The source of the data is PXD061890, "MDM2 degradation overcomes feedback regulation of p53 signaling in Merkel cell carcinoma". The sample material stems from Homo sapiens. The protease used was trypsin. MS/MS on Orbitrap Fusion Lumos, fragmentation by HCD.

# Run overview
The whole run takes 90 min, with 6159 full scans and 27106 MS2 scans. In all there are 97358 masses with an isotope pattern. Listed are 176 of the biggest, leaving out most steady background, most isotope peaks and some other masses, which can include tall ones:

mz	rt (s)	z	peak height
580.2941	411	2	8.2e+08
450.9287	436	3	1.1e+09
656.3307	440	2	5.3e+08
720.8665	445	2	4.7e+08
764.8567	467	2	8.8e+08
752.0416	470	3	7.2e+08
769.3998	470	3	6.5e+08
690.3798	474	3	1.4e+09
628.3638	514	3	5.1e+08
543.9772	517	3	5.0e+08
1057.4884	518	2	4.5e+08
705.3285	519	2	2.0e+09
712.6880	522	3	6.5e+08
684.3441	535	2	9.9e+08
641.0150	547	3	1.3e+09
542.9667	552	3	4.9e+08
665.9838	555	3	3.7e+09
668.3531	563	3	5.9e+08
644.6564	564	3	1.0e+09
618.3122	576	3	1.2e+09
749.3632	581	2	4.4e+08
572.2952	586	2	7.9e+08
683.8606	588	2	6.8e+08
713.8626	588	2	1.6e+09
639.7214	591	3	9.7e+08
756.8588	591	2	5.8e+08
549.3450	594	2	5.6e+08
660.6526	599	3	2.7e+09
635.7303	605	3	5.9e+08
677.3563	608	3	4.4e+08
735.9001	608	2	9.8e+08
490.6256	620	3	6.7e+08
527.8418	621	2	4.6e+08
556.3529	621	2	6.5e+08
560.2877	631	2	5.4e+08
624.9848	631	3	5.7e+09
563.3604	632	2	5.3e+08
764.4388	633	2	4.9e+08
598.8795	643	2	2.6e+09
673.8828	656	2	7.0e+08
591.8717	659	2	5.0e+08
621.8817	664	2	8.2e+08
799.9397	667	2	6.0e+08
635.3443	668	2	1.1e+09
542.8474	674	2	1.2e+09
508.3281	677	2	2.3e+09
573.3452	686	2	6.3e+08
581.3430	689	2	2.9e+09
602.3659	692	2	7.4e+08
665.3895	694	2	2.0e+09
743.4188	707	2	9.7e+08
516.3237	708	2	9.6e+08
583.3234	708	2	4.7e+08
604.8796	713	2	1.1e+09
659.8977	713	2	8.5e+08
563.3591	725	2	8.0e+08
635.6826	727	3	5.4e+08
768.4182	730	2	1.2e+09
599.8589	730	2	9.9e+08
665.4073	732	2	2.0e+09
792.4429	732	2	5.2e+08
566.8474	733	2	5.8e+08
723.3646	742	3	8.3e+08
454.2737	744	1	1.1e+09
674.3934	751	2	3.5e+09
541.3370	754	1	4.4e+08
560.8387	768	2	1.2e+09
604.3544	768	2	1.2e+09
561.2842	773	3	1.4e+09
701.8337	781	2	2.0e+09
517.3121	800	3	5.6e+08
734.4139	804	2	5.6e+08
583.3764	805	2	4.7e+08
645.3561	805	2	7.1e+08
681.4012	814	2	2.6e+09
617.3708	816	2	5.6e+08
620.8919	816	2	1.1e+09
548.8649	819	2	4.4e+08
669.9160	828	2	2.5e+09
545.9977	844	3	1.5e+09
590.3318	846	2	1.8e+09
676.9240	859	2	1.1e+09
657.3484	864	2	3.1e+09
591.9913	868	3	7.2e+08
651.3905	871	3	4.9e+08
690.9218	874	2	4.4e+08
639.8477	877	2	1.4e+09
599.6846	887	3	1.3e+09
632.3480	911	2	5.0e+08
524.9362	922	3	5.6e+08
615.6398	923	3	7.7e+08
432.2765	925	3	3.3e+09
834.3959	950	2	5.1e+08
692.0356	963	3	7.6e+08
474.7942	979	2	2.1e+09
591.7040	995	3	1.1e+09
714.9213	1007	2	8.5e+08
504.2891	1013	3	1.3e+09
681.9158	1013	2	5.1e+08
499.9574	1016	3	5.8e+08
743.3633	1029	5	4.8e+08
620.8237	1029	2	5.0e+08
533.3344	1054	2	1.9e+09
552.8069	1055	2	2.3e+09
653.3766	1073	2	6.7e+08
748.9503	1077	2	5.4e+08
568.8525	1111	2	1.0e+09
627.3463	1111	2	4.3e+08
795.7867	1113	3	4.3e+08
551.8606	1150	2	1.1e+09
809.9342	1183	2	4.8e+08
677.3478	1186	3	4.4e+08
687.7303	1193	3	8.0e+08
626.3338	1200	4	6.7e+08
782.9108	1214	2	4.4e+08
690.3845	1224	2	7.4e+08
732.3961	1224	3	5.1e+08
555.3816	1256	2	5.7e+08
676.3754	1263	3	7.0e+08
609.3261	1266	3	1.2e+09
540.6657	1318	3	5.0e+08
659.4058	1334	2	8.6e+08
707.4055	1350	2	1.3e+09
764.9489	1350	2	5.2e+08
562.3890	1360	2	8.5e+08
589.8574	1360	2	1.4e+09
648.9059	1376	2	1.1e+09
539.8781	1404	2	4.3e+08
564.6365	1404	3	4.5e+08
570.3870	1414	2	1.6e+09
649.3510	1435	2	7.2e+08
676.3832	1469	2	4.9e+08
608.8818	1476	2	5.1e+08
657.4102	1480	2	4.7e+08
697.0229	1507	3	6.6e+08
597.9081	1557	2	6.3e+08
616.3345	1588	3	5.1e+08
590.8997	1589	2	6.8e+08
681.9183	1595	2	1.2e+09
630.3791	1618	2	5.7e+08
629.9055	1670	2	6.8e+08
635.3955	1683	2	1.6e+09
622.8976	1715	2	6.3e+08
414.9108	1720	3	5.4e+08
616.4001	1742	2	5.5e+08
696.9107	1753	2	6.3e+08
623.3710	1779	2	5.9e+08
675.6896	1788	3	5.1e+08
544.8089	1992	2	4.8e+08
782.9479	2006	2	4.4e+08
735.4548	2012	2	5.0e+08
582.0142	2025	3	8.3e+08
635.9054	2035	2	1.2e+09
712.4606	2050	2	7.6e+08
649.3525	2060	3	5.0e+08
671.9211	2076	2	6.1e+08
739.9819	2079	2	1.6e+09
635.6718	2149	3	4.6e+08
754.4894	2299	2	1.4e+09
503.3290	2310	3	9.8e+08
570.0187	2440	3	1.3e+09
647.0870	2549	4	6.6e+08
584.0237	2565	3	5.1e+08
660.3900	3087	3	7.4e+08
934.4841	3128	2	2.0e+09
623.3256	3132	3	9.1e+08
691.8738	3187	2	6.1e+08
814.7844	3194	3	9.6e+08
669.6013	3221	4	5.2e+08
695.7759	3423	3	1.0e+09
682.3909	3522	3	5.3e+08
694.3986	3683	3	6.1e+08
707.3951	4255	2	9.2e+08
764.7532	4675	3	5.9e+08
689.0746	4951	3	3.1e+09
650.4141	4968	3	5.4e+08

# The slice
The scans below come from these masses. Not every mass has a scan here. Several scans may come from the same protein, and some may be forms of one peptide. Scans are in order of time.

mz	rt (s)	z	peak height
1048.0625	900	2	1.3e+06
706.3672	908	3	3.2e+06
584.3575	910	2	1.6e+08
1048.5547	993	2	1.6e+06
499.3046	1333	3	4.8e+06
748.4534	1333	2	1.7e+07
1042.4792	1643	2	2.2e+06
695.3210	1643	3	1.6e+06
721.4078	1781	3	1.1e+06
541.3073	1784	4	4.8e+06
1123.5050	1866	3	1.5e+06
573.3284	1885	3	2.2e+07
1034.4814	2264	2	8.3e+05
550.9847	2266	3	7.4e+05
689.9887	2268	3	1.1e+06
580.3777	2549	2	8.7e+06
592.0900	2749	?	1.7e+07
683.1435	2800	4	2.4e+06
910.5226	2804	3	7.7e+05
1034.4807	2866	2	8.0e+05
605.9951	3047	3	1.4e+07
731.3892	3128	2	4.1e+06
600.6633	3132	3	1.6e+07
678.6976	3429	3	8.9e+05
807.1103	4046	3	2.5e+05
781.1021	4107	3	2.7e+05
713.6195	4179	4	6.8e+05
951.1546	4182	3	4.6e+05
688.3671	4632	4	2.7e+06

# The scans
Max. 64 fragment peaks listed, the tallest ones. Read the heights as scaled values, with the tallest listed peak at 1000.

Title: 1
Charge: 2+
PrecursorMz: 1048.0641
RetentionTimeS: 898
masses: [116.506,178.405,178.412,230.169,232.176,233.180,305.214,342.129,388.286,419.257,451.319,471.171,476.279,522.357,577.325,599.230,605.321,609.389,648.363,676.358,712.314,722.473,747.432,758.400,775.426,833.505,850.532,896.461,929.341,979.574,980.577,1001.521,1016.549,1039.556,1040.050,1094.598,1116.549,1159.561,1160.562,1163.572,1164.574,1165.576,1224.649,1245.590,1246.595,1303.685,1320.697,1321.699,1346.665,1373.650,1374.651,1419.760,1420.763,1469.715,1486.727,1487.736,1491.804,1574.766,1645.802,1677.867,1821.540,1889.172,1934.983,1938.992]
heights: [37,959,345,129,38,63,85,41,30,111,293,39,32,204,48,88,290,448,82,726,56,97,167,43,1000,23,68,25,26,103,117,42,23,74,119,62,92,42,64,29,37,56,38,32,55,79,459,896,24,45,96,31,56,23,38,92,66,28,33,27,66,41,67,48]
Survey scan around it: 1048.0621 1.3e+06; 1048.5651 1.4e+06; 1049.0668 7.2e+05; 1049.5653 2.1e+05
Match: [TMTpro]-NGEAVPEDEQISAK[TMTpro]
Estimated confidence: high, 99%
From: Kinesin heavy chain isoform 5C (KIF5C, O60282)
Ions assigned:
mz,ion
775.426,b5
676.358,b4
1320.697,y9
609.389,y3
451.319,y1
605.321,b3
522.357,y2
747.432,a5
1040.050,p-NH3 2+ 13C
980.577,y6 13C
419.257,b1
979.574,y6
722.473,y4
1116.549,b8
599.230,int. PEDEQ
305.214,cleaved tag
648.363,a4
1039.556,p-NH3 2+
850.532,y5
1094.598,y7
712.314,int. PEDEQI
577.325,a3
1373.650,b10
758.400,b5-NH3
1001.521,b7
342.129,int. PED
471.171,int. PEDE
1486.727,b11
476.279,b2
1245.590,b9
1419.760,y10
833.505,y5-NH3
1469.715,b11-NH3

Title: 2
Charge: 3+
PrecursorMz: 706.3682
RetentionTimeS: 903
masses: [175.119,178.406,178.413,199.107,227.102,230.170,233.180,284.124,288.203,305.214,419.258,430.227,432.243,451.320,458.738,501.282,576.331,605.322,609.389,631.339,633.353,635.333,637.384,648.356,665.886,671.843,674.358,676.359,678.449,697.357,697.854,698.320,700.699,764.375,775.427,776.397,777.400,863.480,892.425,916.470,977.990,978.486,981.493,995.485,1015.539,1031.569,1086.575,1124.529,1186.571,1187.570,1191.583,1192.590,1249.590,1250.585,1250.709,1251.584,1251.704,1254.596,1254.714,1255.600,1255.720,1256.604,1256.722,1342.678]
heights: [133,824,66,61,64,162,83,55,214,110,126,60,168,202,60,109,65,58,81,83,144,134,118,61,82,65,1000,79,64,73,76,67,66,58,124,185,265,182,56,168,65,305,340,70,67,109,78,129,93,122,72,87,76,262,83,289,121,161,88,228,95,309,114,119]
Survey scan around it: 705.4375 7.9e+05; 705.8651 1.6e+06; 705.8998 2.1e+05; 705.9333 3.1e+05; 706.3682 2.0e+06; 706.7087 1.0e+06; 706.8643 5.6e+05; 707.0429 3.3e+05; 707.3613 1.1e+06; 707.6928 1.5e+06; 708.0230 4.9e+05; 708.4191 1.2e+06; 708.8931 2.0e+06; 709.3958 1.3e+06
Match: [TMTpro]-NGEAVPEDEQISAK[TMTpro] and a sodium ion in place of a proton (+21.982 Da), position not fixed by the fragments
Estimated confidence: low, 40%
From: Kinesin heavy chain isoform 5C (KIF5C, O60282), if the peptide is right
Ions assigned:
mz,ion
451.320,y1
419.258,b1
775.427,b5
1342.678,y9
305.214,cleaved tag
501.282,y6 2+
609.389,y3
676.359,b4
700.699,p-NH3 3+
671.843,y9 2+
605.322,b3

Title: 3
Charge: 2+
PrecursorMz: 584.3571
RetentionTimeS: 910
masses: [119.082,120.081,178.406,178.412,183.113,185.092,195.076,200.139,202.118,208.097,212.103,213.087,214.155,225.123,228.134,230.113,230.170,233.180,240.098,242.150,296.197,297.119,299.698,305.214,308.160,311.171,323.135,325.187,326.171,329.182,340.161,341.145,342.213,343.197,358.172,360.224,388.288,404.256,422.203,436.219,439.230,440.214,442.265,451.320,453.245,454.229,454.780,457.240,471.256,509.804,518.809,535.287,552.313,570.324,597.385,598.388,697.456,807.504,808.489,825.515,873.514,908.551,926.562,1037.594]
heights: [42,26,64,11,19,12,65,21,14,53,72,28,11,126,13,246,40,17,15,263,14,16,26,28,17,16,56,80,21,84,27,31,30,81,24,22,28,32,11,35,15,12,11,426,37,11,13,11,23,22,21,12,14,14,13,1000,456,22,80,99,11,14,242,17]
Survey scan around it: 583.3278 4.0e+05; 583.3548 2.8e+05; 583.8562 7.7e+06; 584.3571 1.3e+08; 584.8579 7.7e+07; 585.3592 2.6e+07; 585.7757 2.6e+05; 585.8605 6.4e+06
Match: LQTQVFK[TMTpro]
Estimated confidence: high, 99%
From: Small ribosomal subunit protein uS4 (RPS9, P46781)
Ions assigned:
mz,ion
598.388,y2
697.456,y3
451.320,y1
242.150,b2
230.113,int. QT
926.562,y5
225.123,b2-NH3
825.515,y4
329.182,int. TQV
343.197,b3
325.187,b3-H2O
808.489,y4-NH3
212.103,int. QT-H2O
453.245,b4-H2O
305.214,cleaved tag
340.161,int. QTQ-H2O
120.081,imm(F)
358.172,int. QTQ
471.256,b4
807.504,y4-H2O
200.139,int. QV-CO
326.171,b3-NH3
518.809,y6-H2O 2+
1037.594,y6-NH3
311.171,int. TQV-H2O
570.324,b5
908.551,y5-H2O
202.118,int. QT-CO
552.313,b5-H2O
454.780,y5-H2O 2+
228.134,int. QV
454.229,b4-NH3
457.240,int. QTQV
214.155,a2

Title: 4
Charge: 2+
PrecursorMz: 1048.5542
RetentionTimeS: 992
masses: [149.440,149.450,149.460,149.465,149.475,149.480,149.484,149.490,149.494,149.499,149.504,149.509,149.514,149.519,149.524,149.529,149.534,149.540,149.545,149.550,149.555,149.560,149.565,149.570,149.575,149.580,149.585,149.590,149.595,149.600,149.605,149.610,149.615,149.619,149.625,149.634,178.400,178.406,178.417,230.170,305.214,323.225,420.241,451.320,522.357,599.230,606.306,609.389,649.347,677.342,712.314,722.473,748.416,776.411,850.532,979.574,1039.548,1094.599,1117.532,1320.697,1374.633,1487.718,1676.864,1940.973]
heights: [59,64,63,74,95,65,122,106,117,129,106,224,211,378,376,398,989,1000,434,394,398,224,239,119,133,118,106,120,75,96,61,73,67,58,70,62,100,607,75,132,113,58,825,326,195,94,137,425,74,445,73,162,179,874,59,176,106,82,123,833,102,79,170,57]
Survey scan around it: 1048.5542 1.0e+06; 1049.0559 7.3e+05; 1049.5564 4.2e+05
Relative to scan 1, the neutral mass is about 0.98 Da heavier. The peaks in common include scan 1's y1, y2, y3, y4, y5, y6, y7 and y9. Moved by the same mass: that scan's b1 to 420.241, b3 to 606.306, b4 to 677.342, b5 to 776.411, b8 to 1117.532.
Match: [TMTpro]-N[Deamidated]GEAVPEDEQISAK[TMTpro]
Estimated confidence: high, 99%
From: Kinesin heavy chain isoform 5C (KIF5C, O60282)
Ions assigned:
mz,ion
776.411,b5
1320.697,y9
420.241,b1
677.342,b4
609.389,y3
451.320,y1
522.357,y2
748.416,a5
979.574,y6
1676.864,y13
722.473,y4
606.306,b3
1117.532,b8
305.214,cleaved tag
1039.548,p-H2O 2+
1374.633,b10
599.230,int. PEDEQ
1094.599,y7
1487.718,b11
649.347,a4
712.314,int. PEDEQI
850.532,y5

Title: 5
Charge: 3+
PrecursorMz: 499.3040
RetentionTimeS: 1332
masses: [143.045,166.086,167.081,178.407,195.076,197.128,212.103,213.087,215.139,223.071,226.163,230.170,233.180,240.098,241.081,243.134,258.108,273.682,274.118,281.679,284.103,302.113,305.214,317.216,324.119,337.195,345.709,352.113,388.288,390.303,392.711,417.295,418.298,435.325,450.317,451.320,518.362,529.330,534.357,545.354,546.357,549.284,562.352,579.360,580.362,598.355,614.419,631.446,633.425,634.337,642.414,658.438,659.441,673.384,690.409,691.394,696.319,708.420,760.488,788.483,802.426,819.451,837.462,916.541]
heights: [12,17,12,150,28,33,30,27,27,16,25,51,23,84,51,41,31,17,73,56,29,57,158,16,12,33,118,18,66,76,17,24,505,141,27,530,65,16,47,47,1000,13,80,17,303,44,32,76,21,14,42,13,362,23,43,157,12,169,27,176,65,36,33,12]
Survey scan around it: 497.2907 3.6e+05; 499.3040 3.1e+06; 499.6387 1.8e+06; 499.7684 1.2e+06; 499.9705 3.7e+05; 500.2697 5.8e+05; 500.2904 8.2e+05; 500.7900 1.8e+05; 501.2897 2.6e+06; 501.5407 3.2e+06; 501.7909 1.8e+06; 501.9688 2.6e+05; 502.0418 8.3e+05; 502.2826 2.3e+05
Match: [TMTpro]-LQLEQEK[TMTpro]
Estimated confidence: high, 99%
From: Kinesin heavy chain isoform 5C (KIF5C, O60282) (or a close relative)
Ions assigned:
mz,ion
546.357,b2
451.320,y1
418.298,b1
659.441,b3
580.362,y2
788.483,b4
708.420,y3
305.214,cleaved tag
691.394,y3-NH3
345.709,y3-H2O 2+
240.098,int. EQ-H2O
562.352,y2-H2O
390.303,a1
631.446,a3
518.362,a2
281.679,y2-H2O 2+
690.409,y3-H2O
642.414,b3-NH3
243.134,int. LE
819.451,y4-H2O
837.462,y4
258.108,int. EQ
760.488,a4
215.139,int. LE-CO
226.163,y1 2+
529.330,b2-NH3
916.541,b5

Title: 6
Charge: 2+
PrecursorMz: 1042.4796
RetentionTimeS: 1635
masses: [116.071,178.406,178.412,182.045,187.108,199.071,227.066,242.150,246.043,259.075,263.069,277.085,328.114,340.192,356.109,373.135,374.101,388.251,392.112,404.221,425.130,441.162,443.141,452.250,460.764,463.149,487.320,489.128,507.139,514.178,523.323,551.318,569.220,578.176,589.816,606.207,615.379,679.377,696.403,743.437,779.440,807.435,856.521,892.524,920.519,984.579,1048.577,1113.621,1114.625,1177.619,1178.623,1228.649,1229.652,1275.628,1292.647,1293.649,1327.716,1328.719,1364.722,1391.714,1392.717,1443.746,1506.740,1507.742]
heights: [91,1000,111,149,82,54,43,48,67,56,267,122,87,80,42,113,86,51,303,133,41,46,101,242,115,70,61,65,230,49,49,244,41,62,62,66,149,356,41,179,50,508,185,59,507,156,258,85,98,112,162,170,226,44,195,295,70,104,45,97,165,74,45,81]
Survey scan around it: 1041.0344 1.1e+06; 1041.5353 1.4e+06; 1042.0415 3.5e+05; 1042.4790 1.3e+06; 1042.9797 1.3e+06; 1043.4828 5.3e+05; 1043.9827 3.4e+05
Match: [TMTpro]-M[Oxidation]VQQLQEDVDM[Oxidation]EDAP
Estimated confidence: high, 99%
From: Probable ribosome biogenesis protein RLP24 (RSL24D1, Q9UHA3)
Ions assigned:
mz,ion
807.435,b4
920.519,b5
679.377,b3
392.112,int. DM[Oxidation]E
1293.649,b8 13C
1048.577,b6
551.318,b2
452.250,b1
507.139,int. DM[Oxidation]ED
1229.652,b8-CH4SO 13C
1292.647,b8
856.521,b5-CH4SO
743.437,b4-CH4SO
1228.649,b8-CH4SO
1178.623,b7 13C
984.579,b6-CH4SO
615.379,b3-CH4SO
373.135,int. QED
1177.619,b7
1328.719,b9-CH4SO 13C
1114.625,b7-CH4SO 13C
1391.714,b9
116.071,y1
374.101,int. DM[Oxidation]E-H2O
1113.621,b7-CH4SO
187.108,y2
1507.742,b10 13C
463.149,int. M[Oxidation]EDA
1327.716,b9-CH4SO
487.320,b2-CH4SO
892.524,a5
779.440,a4
523.323,a2
1506.740,b10
1275.628,b8-NH3

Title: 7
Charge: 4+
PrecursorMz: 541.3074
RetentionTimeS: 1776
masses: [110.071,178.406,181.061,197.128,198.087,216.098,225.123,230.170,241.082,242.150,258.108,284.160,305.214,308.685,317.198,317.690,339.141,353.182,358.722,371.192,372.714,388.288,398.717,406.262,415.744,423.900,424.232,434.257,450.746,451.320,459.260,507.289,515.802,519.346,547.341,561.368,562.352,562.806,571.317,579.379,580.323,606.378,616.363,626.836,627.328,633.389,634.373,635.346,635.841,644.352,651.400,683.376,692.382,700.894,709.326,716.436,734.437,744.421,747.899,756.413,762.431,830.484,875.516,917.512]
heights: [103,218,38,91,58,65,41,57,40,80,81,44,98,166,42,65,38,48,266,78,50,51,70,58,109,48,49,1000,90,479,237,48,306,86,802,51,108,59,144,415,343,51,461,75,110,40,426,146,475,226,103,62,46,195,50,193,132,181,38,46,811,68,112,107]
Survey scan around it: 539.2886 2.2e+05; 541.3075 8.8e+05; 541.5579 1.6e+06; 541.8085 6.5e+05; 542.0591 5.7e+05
Match: [TMTpro]-ELSQLQELSNHQK[TMTpro]
Estimated confidence: high, 99%
From: Kinesin heavy chain isoform 5C (KIF5C, O60282)
Ions assigned:
mz,ion
434.257,b1
762.431,b4
547.341,b2
451.320,y1
635.841,y8-NH3 2+
616.363,b3-H2O
634.373,b3
579.379,y2
580.323,y7 2+
515.802,y6 2+
358.722,y3 2+
459.260,y5 2+
644.352,y8 2+
700.894,y9 2+
716.436,y3
744.421,b4-H2O
635.346,y8-H2O 2+
571.317,y7-H2O 2+
734.437,a4
875.516,b5
415.744,y4 2+
562.352,y2-NH3
917.512,y5
110.071,imm(H)
305.214,cleaved tag
450.746,y5-NH3 2+
519.346,a2
258.108,int. QE
242.150,int. QL
371.192,int. LQE
830.484,y4
216.098,int. SQ
198.087,int. SQ-H2O
406.262,a1
561.368,y2-H2O
606.378,a3
353.182,int. LQE-H2O
507.289,y6-NH3 2+
756.413,y10-NH3 2+
692.382,y9-NH3 2+
339.141,int. SNH

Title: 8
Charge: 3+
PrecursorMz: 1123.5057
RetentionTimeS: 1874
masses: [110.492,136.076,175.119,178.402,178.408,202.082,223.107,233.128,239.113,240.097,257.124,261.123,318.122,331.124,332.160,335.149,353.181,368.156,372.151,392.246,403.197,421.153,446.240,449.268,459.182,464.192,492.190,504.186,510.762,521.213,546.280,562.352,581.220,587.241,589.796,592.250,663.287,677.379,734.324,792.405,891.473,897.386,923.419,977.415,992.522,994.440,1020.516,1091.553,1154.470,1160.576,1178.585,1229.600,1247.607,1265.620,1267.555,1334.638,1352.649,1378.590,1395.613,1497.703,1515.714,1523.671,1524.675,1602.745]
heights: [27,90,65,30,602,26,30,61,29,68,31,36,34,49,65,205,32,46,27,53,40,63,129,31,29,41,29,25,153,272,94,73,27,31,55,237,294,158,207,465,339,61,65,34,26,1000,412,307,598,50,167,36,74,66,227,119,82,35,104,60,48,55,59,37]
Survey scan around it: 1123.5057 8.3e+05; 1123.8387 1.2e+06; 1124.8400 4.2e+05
Match: [TMTpro]-SGLDDVEASSSYSNEQQLC[Carbamidomethyl]PYAAAGEC[Carbamidomethyl]R
Estimated confidence: high, 99%
From: E3 ubiquitin-protein ligase makorin-2 (MKRN2, Q9H000)
Ions assigned:
mz,ion
994.440,y9
1154.470,y10
792.405,b5
1020.516,b7
891.473,b6
1091.553,b8
663.287,y6
521.213,y4
592.250,y5
1267.555,y11
734.324,y7
335.149,y2
1178.585,b9
677.379,b4
1334.638,b11-H2O
1395.613,y12
136.076,imm(Y)
1352.649,b11
1247.607,b10-H2O
562.352,b3
1265.620,b10
175.119,y1
332.160,int. PYA
421.153,int. C[Carbamidomethyl]PY
897.386,y8
233.128,int. PY-CO
1497.703,b12-H2O
1524.675,y13 13C
1523.671,y13
392.246,b1
1160.576,b9-H2O
331.124,int. SNE
1515.714,b12
464.192,y3
403.197,int. PYAA
1602.745,b13
261.123,int. PY
1378.590,y12-NH3
318.122,y2-NH3
977.415,y9-NH3
257.124,int. QQ
449.268,b2
492.190,int. C[Carbamidomethyl]PYA
459.182,int. SNEQ
372.151,int. NEQ
202.082,int. SN
992.522,a7
504.186,y4-NH3

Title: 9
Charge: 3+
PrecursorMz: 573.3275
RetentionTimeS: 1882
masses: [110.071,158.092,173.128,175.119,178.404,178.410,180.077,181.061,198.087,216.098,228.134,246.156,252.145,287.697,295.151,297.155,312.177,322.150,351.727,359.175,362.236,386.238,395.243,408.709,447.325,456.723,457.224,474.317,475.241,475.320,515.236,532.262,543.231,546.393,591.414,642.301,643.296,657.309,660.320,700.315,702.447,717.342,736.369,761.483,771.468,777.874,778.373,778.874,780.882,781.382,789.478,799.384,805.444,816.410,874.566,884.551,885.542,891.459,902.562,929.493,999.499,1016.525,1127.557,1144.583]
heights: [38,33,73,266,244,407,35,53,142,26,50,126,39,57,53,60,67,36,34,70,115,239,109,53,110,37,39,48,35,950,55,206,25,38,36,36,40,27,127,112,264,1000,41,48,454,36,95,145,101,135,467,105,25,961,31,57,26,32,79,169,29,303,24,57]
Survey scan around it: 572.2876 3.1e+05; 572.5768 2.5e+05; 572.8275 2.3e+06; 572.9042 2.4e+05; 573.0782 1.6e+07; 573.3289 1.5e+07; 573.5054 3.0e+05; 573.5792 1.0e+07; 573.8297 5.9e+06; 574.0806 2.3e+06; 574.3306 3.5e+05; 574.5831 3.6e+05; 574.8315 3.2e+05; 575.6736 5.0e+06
Match: [TMTpro]-GIVQSIVGQGYHR
Estimated confidence: high, 99%
From: CCR4-NOT transcription complex subunit 10 (CNOT10, Q9H9A5)
Ions assigned:
mz,ion
717.342,y6
816.410,y7
475.320,b2
789.478,b5
771.468,b5-H2O
1016.525,y9
175.119,y1
702.447,b4
532.262,y4
929.493,y8
198.087,int. QS-H2O
660.320,y5
362.236,b1
700.315,y6-NH3
447.325,a2
799.384,y7-NH3
902.562,b6
359.175,y6 2+
312.177,y2
1144.583,y10
884.551,b6-H2O
515.236,y4-NH3
295.151,y2-NH3
408.709,y7 2+
228.134,int. VQ
761.483,a5
643.296,y5-NH3
110.071,imm(H)
546.393,a3
322.150,y5-NH3 2+
475.241,y3
158.092,y1-NH3
874.566,a6
999.499,y9-NH3
216.098,int. QS
885.542,b6-NH3
1127.557,y10-NH3

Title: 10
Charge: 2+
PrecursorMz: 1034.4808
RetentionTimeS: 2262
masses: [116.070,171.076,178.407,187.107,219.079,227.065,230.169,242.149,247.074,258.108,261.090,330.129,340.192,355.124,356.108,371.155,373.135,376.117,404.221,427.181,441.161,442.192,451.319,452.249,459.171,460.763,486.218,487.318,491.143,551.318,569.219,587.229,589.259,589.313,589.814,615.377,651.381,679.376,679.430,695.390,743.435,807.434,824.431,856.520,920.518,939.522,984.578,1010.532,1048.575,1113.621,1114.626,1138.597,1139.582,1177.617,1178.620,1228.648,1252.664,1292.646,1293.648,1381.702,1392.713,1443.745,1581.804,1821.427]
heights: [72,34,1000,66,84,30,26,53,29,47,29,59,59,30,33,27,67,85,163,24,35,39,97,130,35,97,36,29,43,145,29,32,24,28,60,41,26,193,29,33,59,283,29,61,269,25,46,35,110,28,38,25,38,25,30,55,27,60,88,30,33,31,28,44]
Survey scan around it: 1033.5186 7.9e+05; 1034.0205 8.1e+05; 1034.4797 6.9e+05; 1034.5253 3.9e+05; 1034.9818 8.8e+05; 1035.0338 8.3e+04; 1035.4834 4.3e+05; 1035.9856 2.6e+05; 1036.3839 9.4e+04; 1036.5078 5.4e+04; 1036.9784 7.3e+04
Compared with scan 6, the neutral mass is about 16.00 Da lighter. Recurring here: scan 6's b3, b4, b5, b6, b7, b8, y1 and y2.
Match: [TMTpro]-M[Oxidation]VQQLQEDVDMEDAP
Estimated confidence: high, 99%
From: Probable ribosome biogenesis protein RLP24 (RSL24D1, Q9UHA3)
Ions assigned:
mz,ion
807.434,b4
920.518,b5
679.376,b3
551.318,b2
452.249,b1
1048.575,b6
1293.648,b8 13C
376.117,int. DME
116.070,y1
373.135,int. QED
187.107,y2
856.520,b5-CH4SO
1292.646,b8
743.435,b4-CH4SO
330.129,int. DVD
1228.648,b8-CH4SO
984.578,b6-CH4SO
491.143,int. DMED
615.377,b3-CH4SO
1114.626,b7-CH4SO 13C
486.218,int. LQED
459.171,int. EDVD
1178.620,b7 13C
355.124,int. QED-H2O
487.318,b2-CH4SO
1113.621,b7-CH4SO
651.381,a3
1177.617,b7

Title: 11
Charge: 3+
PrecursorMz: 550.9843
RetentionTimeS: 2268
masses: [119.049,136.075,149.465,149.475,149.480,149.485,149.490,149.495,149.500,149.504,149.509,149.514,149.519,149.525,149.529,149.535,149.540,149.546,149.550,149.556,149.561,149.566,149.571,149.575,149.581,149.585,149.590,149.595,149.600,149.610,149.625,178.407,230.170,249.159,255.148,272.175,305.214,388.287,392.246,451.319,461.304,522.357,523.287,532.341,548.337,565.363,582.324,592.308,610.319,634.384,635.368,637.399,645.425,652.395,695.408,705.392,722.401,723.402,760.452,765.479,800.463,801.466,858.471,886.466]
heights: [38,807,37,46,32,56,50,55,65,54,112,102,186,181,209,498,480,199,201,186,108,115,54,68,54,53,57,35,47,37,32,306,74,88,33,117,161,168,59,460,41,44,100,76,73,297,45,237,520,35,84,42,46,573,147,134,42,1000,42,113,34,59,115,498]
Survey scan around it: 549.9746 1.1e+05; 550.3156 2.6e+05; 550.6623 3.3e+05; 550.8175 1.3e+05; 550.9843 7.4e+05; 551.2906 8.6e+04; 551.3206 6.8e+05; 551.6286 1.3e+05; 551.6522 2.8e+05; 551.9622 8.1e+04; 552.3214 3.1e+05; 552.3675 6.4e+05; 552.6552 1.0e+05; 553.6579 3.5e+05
Match: [TMTpro]-SMSLYLSNK[TMTpro]
Estimated confidence: high, 99%
From: Conserved oligomeric Golgi complex subunit 3 (COG3, Q96JB2)
Ions assigned:
mz,ion
723.402,b4
136.075,imm(Y)
652.395,y3
610.319,b3
886.466,b5
451.319,y1
565.363,y2
592.308,b3-H2O
305.214,cleaved tag
695.408,a4
705.392,b4-H2O
858.471,a5
765.479,y4
523.287,b2
635.368,y3-NH3
548.337,y2-NH3
392.246,b1
582.324,a3
634.384,y3-H2O

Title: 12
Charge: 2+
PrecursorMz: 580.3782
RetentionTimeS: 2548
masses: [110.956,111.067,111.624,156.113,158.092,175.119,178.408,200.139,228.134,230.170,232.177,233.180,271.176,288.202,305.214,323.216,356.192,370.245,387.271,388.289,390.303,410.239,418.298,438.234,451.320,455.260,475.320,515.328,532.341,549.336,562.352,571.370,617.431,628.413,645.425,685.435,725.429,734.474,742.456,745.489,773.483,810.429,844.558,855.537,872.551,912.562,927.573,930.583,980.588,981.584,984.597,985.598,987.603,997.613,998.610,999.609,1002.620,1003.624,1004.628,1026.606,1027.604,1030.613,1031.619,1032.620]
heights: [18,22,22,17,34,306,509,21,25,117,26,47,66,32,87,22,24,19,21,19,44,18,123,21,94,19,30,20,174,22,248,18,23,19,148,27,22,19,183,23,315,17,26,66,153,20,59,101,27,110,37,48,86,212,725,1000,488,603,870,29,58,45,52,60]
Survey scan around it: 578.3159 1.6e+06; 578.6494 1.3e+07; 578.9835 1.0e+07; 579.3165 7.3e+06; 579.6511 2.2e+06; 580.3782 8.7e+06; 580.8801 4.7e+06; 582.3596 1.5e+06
Match: [TMTpro]-LGGLQVLR
Estimated confidence: high, 99%
From: Nucleotide exchange factor SIL1 (SIL1, Q9H173)
Ions assigned:
mz,ion
773.483,b5
175.119,y1
742.456,y7
532.341,b3
872.551,b6
645.425,b4
418.298,b1
305.214,cleaved tag
271.176,y2-NH3
390.303,a1
158.092,y1-NH3
288.202,y2
475.320,b2
685.435,y6
844.558,a6
228.134,int. GGL
356.192,int. GGLQ
745.489,a5
617.431,a4
725.429,y7-NH3
387.271,y3
515.328,y4
370.245,y3-NH3
628.413,y5
571.370,p-H2O 2+

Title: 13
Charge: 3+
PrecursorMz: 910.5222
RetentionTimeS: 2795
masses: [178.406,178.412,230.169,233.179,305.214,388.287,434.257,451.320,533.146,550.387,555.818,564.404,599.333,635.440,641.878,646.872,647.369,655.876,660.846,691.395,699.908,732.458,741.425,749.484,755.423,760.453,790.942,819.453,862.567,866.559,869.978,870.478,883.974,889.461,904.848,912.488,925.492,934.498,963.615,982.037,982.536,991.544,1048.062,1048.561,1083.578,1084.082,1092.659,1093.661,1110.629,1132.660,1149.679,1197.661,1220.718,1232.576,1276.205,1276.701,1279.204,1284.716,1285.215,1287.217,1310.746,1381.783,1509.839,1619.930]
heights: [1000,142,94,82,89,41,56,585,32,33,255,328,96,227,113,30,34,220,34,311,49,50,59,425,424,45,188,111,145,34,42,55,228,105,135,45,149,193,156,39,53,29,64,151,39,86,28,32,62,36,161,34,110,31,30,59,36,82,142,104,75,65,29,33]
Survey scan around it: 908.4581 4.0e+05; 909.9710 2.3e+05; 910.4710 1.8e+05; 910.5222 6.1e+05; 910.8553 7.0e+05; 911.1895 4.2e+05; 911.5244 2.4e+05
Match: [TMTpro]-EK[TMTpro]EDSLAQAGETINALK[TMTpro]
Estimated confidence: high, 99%
From: Mitotic spindle assembly checkpoint protein MAD1 (MAD1L1, Q9Y6D9)
Ions assigned:
mz,ion
451.320,y1
749.484,y4
755.423,b8 2+
564.404,y2
691.395,b7 2+
555.818,b4 2+
883.974,b11 2+
635.440,y3
655.876,b6 2+
934.498,b12 2+
790.942,b9 2+
1149.679,y8
963.615,y6
1048.561,b14 2+ 13C
925.492,b12-H2O 2+
862.567,y5
904.848,p-NH3 3+
819.453,b10 2+
1220.718,y9
599.333,b5 2+
305.214,cleaved tag
1084.082,b15 2+ 13C
1310.746,b6
1381.783,b7
1048.062,b14 2+
1110.629,b4
434.257,b1
982.536,b13-NH3 2+
732.458,y4-NH3
982.037,b13-H2O 2+
1083.578,b15 2+
1132.660,y8-NH3
647.369,b6-H2O 2+ 13C
1197.661,b5
866.559,b2
1619.930,y13
1093.661,y7 13C
646.872,b6-H2O 2+
1509.839,b8
1092.659,y7

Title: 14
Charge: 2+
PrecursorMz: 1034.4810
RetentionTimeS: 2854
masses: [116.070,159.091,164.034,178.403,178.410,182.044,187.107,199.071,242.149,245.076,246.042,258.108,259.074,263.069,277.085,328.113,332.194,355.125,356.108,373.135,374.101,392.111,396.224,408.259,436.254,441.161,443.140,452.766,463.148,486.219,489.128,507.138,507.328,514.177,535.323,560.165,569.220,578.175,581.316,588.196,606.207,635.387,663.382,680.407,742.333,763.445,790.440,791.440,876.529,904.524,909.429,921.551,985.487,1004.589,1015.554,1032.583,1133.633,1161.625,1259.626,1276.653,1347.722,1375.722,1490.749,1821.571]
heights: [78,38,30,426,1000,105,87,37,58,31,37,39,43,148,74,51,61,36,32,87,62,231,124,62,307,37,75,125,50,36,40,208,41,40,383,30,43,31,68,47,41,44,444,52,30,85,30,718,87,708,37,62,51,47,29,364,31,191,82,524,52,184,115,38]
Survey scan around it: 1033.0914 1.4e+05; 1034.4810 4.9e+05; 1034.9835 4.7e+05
Relative to scan 6, this peptide measures about 16.00 Da lighter. Shared peaks include that scan's y1 and y2. Shifted by that mass: that scan's b1 to 436.254, b2 to 535.323, b3 to 663.382, b4 to 791.440, b5 to 904.524.
Match: [TMTpro]-MVQQLQEDVDM[Oxidation]EDAP
Estimated confidence: high, 99%
From: Probable ribosome biogenesis protein RLP24 (RSL24D1, Q9UHA3)
Ions assigned:
mz,ion
791.440,b4
904.524,b5
1276.653,b8
663.382,b3
535.323,b2
1032.583,b6
436.254,b1
392.111,int. DM[Oxidation]E
507.138,int. DM[Oxidation]ED
1161.625,b7
1375.722,b9
263.069,int. DM[Oxidation]
1490.749,b10
187.107,y2
373.135,int. QED
876.529,a5
763.445,a4
1259.626,b8-NH3
116.070,y1
277.085,int. M[Oxidation]E
408.259,a1
374.101,int. DM[Oxidation]E-H2O
242.149,int. QL
1347.722,a9
463.148,int. M[Oxidation]EDA
1004.589,a6
635.387,a3
259.074,int. M[Oxidation]E-H2O
507.328,a2
258.108,int. QE
486.219,int. LQED
355.125,int. QED-H2O
1133.633,a7
245.076,int. ED
1015.554,b6-NH3

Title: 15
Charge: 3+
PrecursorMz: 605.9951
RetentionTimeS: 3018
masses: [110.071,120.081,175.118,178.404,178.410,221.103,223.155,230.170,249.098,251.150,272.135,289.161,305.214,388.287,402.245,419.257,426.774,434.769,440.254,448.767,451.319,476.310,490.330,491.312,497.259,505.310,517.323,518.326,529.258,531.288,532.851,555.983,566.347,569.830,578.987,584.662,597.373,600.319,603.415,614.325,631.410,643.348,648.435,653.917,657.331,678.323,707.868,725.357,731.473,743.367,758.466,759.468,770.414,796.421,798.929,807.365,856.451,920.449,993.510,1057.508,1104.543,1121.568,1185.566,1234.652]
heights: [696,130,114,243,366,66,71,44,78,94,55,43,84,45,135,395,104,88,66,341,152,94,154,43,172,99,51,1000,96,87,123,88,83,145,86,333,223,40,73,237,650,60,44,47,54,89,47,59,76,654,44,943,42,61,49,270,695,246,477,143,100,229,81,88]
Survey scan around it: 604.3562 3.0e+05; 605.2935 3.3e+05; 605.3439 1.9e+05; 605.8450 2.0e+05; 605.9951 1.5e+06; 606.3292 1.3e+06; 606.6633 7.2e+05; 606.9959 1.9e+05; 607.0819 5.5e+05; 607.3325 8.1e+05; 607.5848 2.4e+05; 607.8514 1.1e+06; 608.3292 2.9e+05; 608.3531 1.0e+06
Match: [TMTpro]-NVIQHLEM[Oxidation]ELNR
Estimated confidence: high, 99%
From: Kinesin heavy chain isoform 5C (KIF5C, O60282)
Ions assigned:
mz,ion
518.326,b2
759.468,b4
110.071,imm(H)
856.451,y7-CH4SO
743.367,y6-CH4SO
631.410,b3
993.510,y8-CH4SO
419.257,b1
448.767,b5 2+
584.662,p-CH4SO 3+
807.365,y6
920.449,y7
614.325,y5-CH4SO
1121.568,y9-CH4SO
497.259,y8-CH4SO 2+
490.330,a2
569.830,b7 2+
1057.508,y8
402.245,y3
175.118,y1
505.310,b6 2+
529.258,y8 2+
251.150,int. HL
678.323,y5
1234.652,y10-CH4SO
531.288,y4
305.214,cleaved tag
1185.566,y9
731.473,a4
603.415,a3
223.155,int. HL-CO
440.254,b5-NH3 2+
643.348,b8 2+
272.135,y2-NH3
707.868,b9 2+
289.161,y2
600.319,p-NH3 3+

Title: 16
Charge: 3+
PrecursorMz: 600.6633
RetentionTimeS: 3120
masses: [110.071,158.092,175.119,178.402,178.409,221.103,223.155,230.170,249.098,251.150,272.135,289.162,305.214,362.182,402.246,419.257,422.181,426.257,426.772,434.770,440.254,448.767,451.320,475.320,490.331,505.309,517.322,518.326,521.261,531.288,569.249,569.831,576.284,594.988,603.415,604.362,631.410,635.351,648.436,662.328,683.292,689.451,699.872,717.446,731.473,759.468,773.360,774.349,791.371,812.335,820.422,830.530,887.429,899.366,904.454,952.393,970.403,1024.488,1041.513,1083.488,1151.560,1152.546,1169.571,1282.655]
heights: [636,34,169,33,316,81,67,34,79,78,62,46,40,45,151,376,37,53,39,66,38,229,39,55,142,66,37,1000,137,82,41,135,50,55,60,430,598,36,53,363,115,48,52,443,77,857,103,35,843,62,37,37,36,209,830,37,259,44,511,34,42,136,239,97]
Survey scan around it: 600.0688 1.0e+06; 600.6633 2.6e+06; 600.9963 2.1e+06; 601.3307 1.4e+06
Compared with scan 15, the neutral mass is about 16.00 Da lighter. Recurring here: scan 15's b4, b5 2+, b6 2+, b7 2+, y1, y2, y3 and y4. Shifted by that mass, divided by the ion's charge: that scan's b8 2+ to 635.351, b9 2+ to 699.872, y5 to 662.328, y6 to 791.371, y7 to 904.454.
Match: [TMTpro]-NVIQHLEMELNR
Estimated confidence: high, 99%
From: Kinesin heavy chain isoform 5C (KIF5C, O60282)
Ions assigned:
mz,ion
518.326,b2
759.468,b4
791.371,y6
904.454,y7
110.071,imm(H)
631.410,b3
1041.513,y8
419.257,b1
662.328,y5
1169.571,y9
448.767,b5 2+
175.119,y1
402.246,y3
490.331,a2
521.261,y8 2+
1152.546,y9-NH3
569.831,b7 2+
773.360,y6-H2O
1282.655,y10
531.288,y4
251.150,int. HL
731.473,a4
223.155,int. HL-CO
505.309,b6 2+
272.135,y2-NH3
603.415,a3
594.988,p-NH3 3+
699.872,b9 2+
576.284,y9-H2O 2+
289.162,y2
1024.488,y8-NH3
1151.560,y9-H2O
305.214,cleaved tag
440.254,b5-NH3 2+
887.429,y7-NH3
635.351,b8 2+
774.349,y6-NH3
158.092,y1-NH3

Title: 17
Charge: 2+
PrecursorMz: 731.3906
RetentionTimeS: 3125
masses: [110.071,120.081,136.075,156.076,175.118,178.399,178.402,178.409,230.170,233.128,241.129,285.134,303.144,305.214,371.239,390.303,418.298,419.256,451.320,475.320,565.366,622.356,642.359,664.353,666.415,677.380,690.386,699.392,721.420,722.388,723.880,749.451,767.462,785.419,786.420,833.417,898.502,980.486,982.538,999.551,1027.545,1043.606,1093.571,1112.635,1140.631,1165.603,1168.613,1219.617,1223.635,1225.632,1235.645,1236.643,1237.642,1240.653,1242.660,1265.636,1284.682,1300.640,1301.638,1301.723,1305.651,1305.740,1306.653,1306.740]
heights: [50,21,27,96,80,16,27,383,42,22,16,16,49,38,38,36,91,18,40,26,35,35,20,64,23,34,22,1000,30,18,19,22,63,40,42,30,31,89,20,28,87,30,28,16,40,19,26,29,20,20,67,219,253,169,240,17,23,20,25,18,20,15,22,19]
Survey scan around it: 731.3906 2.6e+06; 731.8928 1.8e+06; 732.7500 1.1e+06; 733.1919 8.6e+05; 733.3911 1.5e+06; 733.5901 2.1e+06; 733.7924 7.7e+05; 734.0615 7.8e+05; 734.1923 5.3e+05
Match: [TMTpro]-LFTTMELM[Oxidation]R
Estimated confidence: fairly high, 90%
From: 26S proteasome non-ATPase regulatory subunit 12 (PSMD12, O00232)
Ions assigned:
mz,ion
699.392,p-CH4SO 2+
418.298,b1
980.486,y8-CH4SO
1027.545,b6
175.118,y1
767.462,b4
1140.631,b7
371.239,y3-CH4SO
305.214,cleaved tag
390.303,a1
565.366,b2
898.502,b5
833.417,y7-CH4SO
999.551,a6
666.415,b3
749.451,b4-H2O
120.081,imm(F)
722.388,p-H2O 2+
1112.635,a7

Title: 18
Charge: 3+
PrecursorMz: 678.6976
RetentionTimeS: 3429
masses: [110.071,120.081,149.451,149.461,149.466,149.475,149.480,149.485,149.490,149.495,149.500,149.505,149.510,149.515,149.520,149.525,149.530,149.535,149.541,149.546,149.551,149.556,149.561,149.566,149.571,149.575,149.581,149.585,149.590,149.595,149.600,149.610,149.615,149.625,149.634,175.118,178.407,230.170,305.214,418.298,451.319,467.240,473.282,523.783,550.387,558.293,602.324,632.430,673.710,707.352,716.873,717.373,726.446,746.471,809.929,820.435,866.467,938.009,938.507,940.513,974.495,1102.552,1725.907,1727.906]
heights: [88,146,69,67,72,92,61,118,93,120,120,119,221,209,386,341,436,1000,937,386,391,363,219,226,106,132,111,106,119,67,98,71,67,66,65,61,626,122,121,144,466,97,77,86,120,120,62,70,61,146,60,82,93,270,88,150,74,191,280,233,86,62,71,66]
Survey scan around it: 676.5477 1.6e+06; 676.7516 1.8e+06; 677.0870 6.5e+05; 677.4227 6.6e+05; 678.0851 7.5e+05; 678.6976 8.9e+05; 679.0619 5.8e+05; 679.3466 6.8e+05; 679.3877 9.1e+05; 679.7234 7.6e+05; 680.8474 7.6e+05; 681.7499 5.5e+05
Match: [TMTpro]-ETN[Deamidated]GLLQEELEGLQR
Estimated confidence: very low, 30%
From: Mitotic spindle assembly checkpoint protein MAD1 (MAD1L1, Q9Y6D9), if the peptide is right
Ions assigned:
mz,ion
820.435,b5
707.352,b4
305.214,cleaved tag
473.282,y4
602.324,y5
175.118,y1

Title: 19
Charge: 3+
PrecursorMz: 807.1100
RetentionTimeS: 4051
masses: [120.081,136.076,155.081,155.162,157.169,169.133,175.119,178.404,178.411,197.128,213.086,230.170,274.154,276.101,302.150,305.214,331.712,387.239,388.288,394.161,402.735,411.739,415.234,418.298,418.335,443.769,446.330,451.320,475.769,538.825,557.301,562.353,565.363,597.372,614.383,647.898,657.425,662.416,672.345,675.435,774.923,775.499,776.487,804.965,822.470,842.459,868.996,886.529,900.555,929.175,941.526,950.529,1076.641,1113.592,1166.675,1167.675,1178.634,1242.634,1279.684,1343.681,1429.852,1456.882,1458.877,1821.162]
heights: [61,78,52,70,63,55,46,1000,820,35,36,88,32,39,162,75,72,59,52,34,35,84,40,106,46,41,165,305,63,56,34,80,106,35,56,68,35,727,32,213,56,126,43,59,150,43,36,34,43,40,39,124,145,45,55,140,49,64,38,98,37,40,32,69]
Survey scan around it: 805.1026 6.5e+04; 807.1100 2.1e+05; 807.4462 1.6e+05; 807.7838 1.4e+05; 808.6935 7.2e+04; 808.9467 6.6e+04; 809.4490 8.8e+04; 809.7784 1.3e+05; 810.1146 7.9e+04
Match: [TMTpro]-LGSLM[Oxidation]QYETPGFLPNK[TMTpro]
Estimated confidence: high, 99%
From: Tetratricopeptide repeat protein 13 (TTC13, Q8NBP0)
Ions assigned:
mz,ion
662.416,y3
451.320,y1
675.435,b4
302.150,int. PGF
822.470,b5
1076.641,y7
775.499,y4
950.529,b6
418.298,b1
565.363,y2
1343.681,b9
562.353,b3
136.076,imm(Y)
305.214,cleaved tag
331.712,y3 2+
1242.634,b8
120.081,imm(F)
538.825,y7 2+
1178.634,b8-CH4SO
1113.592,b7
415.234,int. PGFL
1279.684,b9-CH4SO
657.425,b4-H2O
886.529,b6-CH4SO
394.161,int. YET

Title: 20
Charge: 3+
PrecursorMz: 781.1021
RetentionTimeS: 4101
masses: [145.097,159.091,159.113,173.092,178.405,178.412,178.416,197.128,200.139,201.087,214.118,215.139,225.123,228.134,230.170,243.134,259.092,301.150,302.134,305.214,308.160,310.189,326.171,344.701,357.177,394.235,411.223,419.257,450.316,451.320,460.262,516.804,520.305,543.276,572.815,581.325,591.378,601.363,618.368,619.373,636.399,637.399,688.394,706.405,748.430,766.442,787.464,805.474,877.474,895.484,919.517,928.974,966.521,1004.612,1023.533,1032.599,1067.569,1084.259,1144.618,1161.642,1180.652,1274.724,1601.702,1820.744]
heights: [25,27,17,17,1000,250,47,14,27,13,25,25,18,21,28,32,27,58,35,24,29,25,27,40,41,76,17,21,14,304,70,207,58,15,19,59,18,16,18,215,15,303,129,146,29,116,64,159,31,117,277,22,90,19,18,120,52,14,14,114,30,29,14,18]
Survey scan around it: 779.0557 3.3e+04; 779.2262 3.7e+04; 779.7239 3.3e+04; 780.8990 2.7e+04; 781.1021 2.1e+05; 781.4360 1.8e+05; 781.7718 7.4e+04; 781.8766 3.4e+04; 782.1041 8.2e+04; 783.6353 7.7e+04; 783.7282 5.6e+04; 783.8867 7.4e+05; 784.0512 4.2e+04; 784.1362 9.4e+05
Match: [TMTpro]-NTVSVNLELTAEEWK[TMTpro]
Estimated confidence: high, 99%
From: Kinesin heavy chain isoform 5C (KIF5C, O60282)
Ions assigned:
mz,ion
451.320,y1
637.399,y2
919.517,b6
619.373,b3
805.474,b5
706.405,b4
688.394,b4-H2O
1032.599,b7
895.484,y4
766.442,y3
1161.642,b8
966.521,y5
787.464,b5-H2O
301.150,int. SVN
520.305,b2
1067.569,y6
357.177,int. NLE
302.134,int. TAE
243.134,int. LE
877.474,y4-H2O
1180.652,y7
748.430,y3-H2O
1274.724,b9
200.139,int. NL-CO
159.091,imm(W)
259.092,int. EE
145.097,int. TA-CO
214.118,int. VN
215.139,int. LT
305.214,cleaved tag
419.257,b1
228.134,int. NL
1004.612,a7
225.123,int. LE-H2O
591.378,a3
173.092,int. TA
601.363,b3-H2O
1144.618,b8-NH3
197.128,int. LT-H2O
201.087,int. AE

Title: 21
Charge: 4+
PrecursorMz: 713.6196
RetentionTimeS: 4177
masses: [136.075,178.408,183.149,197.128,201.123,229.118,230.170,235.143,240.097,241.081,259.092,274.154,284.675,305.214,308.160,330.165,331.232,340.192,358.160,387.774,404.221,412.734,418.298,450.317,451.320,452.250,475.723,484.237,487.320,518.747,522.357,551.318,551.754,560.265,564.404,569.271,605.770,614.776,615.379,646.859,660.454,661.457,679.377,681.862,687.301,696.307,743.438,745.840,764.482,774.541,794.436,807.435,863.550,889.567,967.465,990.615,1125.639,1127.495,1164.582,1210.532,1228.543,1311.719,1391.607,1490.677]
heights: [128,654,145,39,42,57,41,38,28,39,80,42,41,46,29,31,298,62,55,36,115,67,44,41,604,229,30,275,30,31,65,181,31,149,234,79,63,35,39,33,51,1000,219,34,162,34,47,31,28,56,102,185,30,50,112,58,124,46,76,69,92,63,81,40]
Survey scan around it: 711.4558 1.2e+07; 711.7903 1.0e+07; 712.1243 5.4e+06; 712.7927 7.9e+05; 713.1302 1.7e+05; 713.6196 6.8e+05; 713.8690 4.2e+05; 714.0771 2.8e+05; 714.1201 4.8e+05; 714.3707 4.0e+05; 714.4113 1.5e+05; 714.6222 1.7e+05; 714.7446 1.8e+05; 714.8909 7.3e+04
Match: [TMTpro]-M[Oxidation]VQQC[Carbamidomethyl]C[Carbamidomethyl]TYVEEITDLPIK[TMTpro]
Estimated confidence: high, 99%
From: 26S proteasome non-ATPase regulatory subunit 12 (PSMD12, O00232)
Ions assigned:
mz,ion
661.457,y3
451.320,y1
331.232,y3 2+
564.404,y2
452.250,b1
679.377,b3
807.435,b4
551.318,b2
136.075,imm(Y)
967.465,b5
1228.543,b7
1391.607,b8
259.092,int. EE
1210.532,b7-H2O
990.615,y6
229.118,int. VE
774.541,y4
358.160,int. VEE
889.567,y5
743.438,b4-CH4SO
1127.495,b6
305.214,cleaved tag
201.123,int. VE-CO
1490.677,b9
241.081,int. EE-H2O
615.379,b3-CH4SO
387.774,y4 2+
330.165,int. ITD
487.320,b2-CH4SO

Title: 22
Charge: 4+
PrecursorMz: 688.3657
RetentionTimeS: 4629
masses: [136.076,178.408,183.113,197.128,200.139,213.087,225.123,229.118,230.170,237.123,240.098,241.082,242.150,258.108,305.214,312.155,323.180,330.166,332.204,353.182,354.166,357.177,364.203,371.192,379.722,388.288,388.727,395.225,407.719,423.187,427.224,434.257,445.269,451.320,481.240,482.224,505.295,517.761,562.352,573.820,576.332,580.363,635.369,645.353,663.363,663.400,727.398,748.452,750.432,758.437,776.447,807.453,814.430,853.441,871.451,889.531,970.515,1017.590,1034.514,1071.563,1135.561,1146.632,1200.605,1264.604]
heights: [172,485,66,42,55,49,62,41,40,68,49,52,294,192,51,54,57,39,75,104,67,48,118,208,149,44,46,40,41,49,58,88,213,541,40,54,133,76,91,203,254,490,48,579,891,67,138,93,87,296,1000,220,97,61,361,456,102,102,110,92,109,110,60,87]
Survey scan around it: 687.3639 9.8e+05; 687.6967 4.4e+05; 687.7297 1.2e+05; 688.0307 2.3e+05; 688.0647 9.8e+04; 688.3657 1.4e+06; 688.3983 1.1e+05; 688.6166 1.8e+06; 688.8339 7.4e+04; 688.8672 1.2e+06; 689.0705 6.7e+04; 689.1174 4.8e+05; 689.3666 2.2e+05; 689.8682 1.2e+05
Match: [TMTpro]-EAASILQELQVETYGSM[Oxidation]EK[TMTpro]
Estimated confidence: high, 99%
From: 26S proteasome non-ATPase regulatory subunit 12 (PSMD12, O00232)
Ions assigned:
mz,ion
776.447,b5
663.363,b4
645.353,b4-H2O
451.320,y1
580.363,y2
889.531,b6
871.451,y5
758.437,b5-H2O
242.150,int. LQ
576.332,b3
807.453,y5-CH4SO
371.192,int. LQE
258.108,int. QE
136.076,imm(Y)
727.398,y3
505.295,b2
364.203,y3 2+
1146.632,b8
1034.514,y6
1135.561,y7
353.182,int. LQE-H2O
1017.590,b7
970.515,y6-CH4SO
814.430,y4
748.452,a5
1071.563,y7-CH4SO
562.352,y2-H2O
434.257,b1
1264.604,y8
750.432,y4-CH4SO
517.761,y6 2+
332.204,y3-CH4SO 2+
663.400,y3-CH4SO
853.441,y5-H2O
1200.605,y8-CH4SO
427.224,y5-H2O 2+
312.155,int. VET-H2O
305.214,cleaved tag
240.098,int. QE-H2O
357.177,int. QVE
635.369,a4
229.118,int. VE
407.719,y4 2+
330.166,int. VET

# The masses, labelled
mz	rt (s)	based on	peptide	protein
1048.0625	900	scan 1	[TMTpro]-NGEAVPEDEQISAK[TMTpro]	KIF5C
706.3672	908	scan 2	[TMTpro]-NGEAVPEDEQISAK[TMTpro] plus a sodium ion in place of a proton (+21.982 Da), site not determined (only a guess)	KIF5C, if the peptide is right
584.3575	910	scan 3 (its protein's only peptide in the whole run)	LQTQVFK[TMTpro]	RPS9 (rests on one peptide)
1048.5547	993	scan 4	[TMTpro]-N[Deamidated]GEAVPEDEQISAK[TMTpro]	KIF5C
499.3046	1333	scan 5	[TMTpro]-LQLEQEK[TMTpro]	KIF5C (or a close relative)
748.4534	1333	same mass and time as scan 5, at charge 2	[TMTpro]-LQLEQEK[TMTpro]	KIF5C (or a close relative)
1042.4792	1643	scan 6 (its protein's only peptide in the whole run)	[TMTpro]-M[Oxidation]VQQLQEDVDM[Oxidation]EDAP	RSL24D1 (rests on one peptide)
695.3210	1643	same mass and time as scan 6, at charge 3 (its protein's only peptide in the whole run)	[TMTpro]-M[Oxidation]VQQLQEDVDM[Oxidation]EDAP	RSL24D1 (rests on one peptide)
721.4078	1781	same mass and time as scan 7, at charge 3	[TMTpro]-ELSQLQELSNHQK[TMTpro]	KIF5C
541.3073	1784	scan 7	[TMTpro]-ELSQLQELSNHQK[TMTpro]	KIF5C
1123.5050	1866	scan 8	[TMTpro]-SGLDDVEASSSYSNEQQLC[Carbamidomethyl]PYAAAGEC[Carbamidomethyl]R	MKRN2
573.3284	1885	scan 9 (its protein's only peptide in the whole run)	[TMTpro]-GIVQSIVGQGYHR	CNOT10 (rests on one peptide)
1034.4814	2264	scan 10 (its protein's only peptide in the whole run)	[TMTpro]-M[Oxidation]VQQLQEDVDMEDAP	RSL24D1 (rests on one peptide)
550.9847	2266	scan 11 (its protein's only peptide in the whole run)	[TMTpro]-SMSLYLSNK[TMTpro]	COG3 (rests on one peptide)
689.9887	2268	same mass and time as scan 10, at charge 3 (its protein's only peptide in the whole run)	[TMTpro]-M[Oxidation]VQQLQEDVDMEDAP	RSL24D1 (rests on one peptide)
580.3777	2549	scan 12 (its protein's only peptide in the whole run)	[TMTpro]-LGGLQVLR	SIL1 (rests on one peptide)
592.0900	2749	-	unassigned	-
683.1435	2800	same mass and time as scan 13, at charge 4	[TMTpro]-EK[TMTpro]EDSLAQAGETINALK[TMTpro]	MAD1L1
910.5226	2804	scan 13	[TMTpro]-EK[TMTpro]EDSLAQAGETINALK[TMTpro]	MAD1L1
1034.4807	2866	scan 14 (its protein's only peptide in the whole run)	[TMTpro]-MVQQLQEDVDM[Oxidation]EDAP	RSL24D1 (rests on one peptide)
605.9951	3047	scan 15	[TMTpro]-NVIQHLEM[Oxidation]ELNR	KIF5C
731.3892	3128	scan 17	[TMTpro]-LFTTMELM[Oxidation]R	PSMD12
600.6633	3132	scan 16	[TMTpro]-NVIQHLEMELNR	KIF5C
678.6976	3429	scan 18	[TMTpro]-ETN[Deamidated]GLLQEELEGLQR (only a guess)	MAD1L1, if the peptide is right
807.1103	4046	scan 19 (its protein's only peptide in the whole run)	[TMTpro]-LGSLM[Oxidation]QYETPGFLPNK[TMTpro]	TTC13 (rests on one peptide)
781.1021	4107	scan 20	[TMTpro]-NTVSVNLELTAEEWK[TMTpro]	KIF5C
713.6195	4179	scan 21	[TMTpro]-M[Oxidation]VQQC[Carbamidomethyl]C[Carbamidomethyl]TYVEEITDLPIK[TMTpro]	PSMD12
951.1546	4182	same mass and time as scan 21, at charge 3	[TMTpro]-M[Oxidation]VQQC[Carbamidomethyl]C[Carbamidomethyl]TYVEEITDLPIK[TMTpro]	PSMD12
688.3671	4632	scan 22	[TMTpro]-EAASILQELQVETYGSM[Oxidation]EK[TMTpro]	PSMD12

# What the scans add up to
- Scans 1, 4, 5, 7, 15, 16 and 20: 5 peptides of Kinesin heavy chain isoform 5C (KIF5C, O60282). These scans cover residues 329-343, 358-369, 372-385, 532-544 and 742-748 of its 957 residues. 1 of the peptides could also come from a close relative. Scan 2 may belong here too.
- Scans 17, 21 and 22: 3 peptides of 26S proteasome non-ATPase regulatory subunit 12 (PSMD12, O00232). These scans cover residues 104-121, 161-179 and 308-316 of its 456 residues.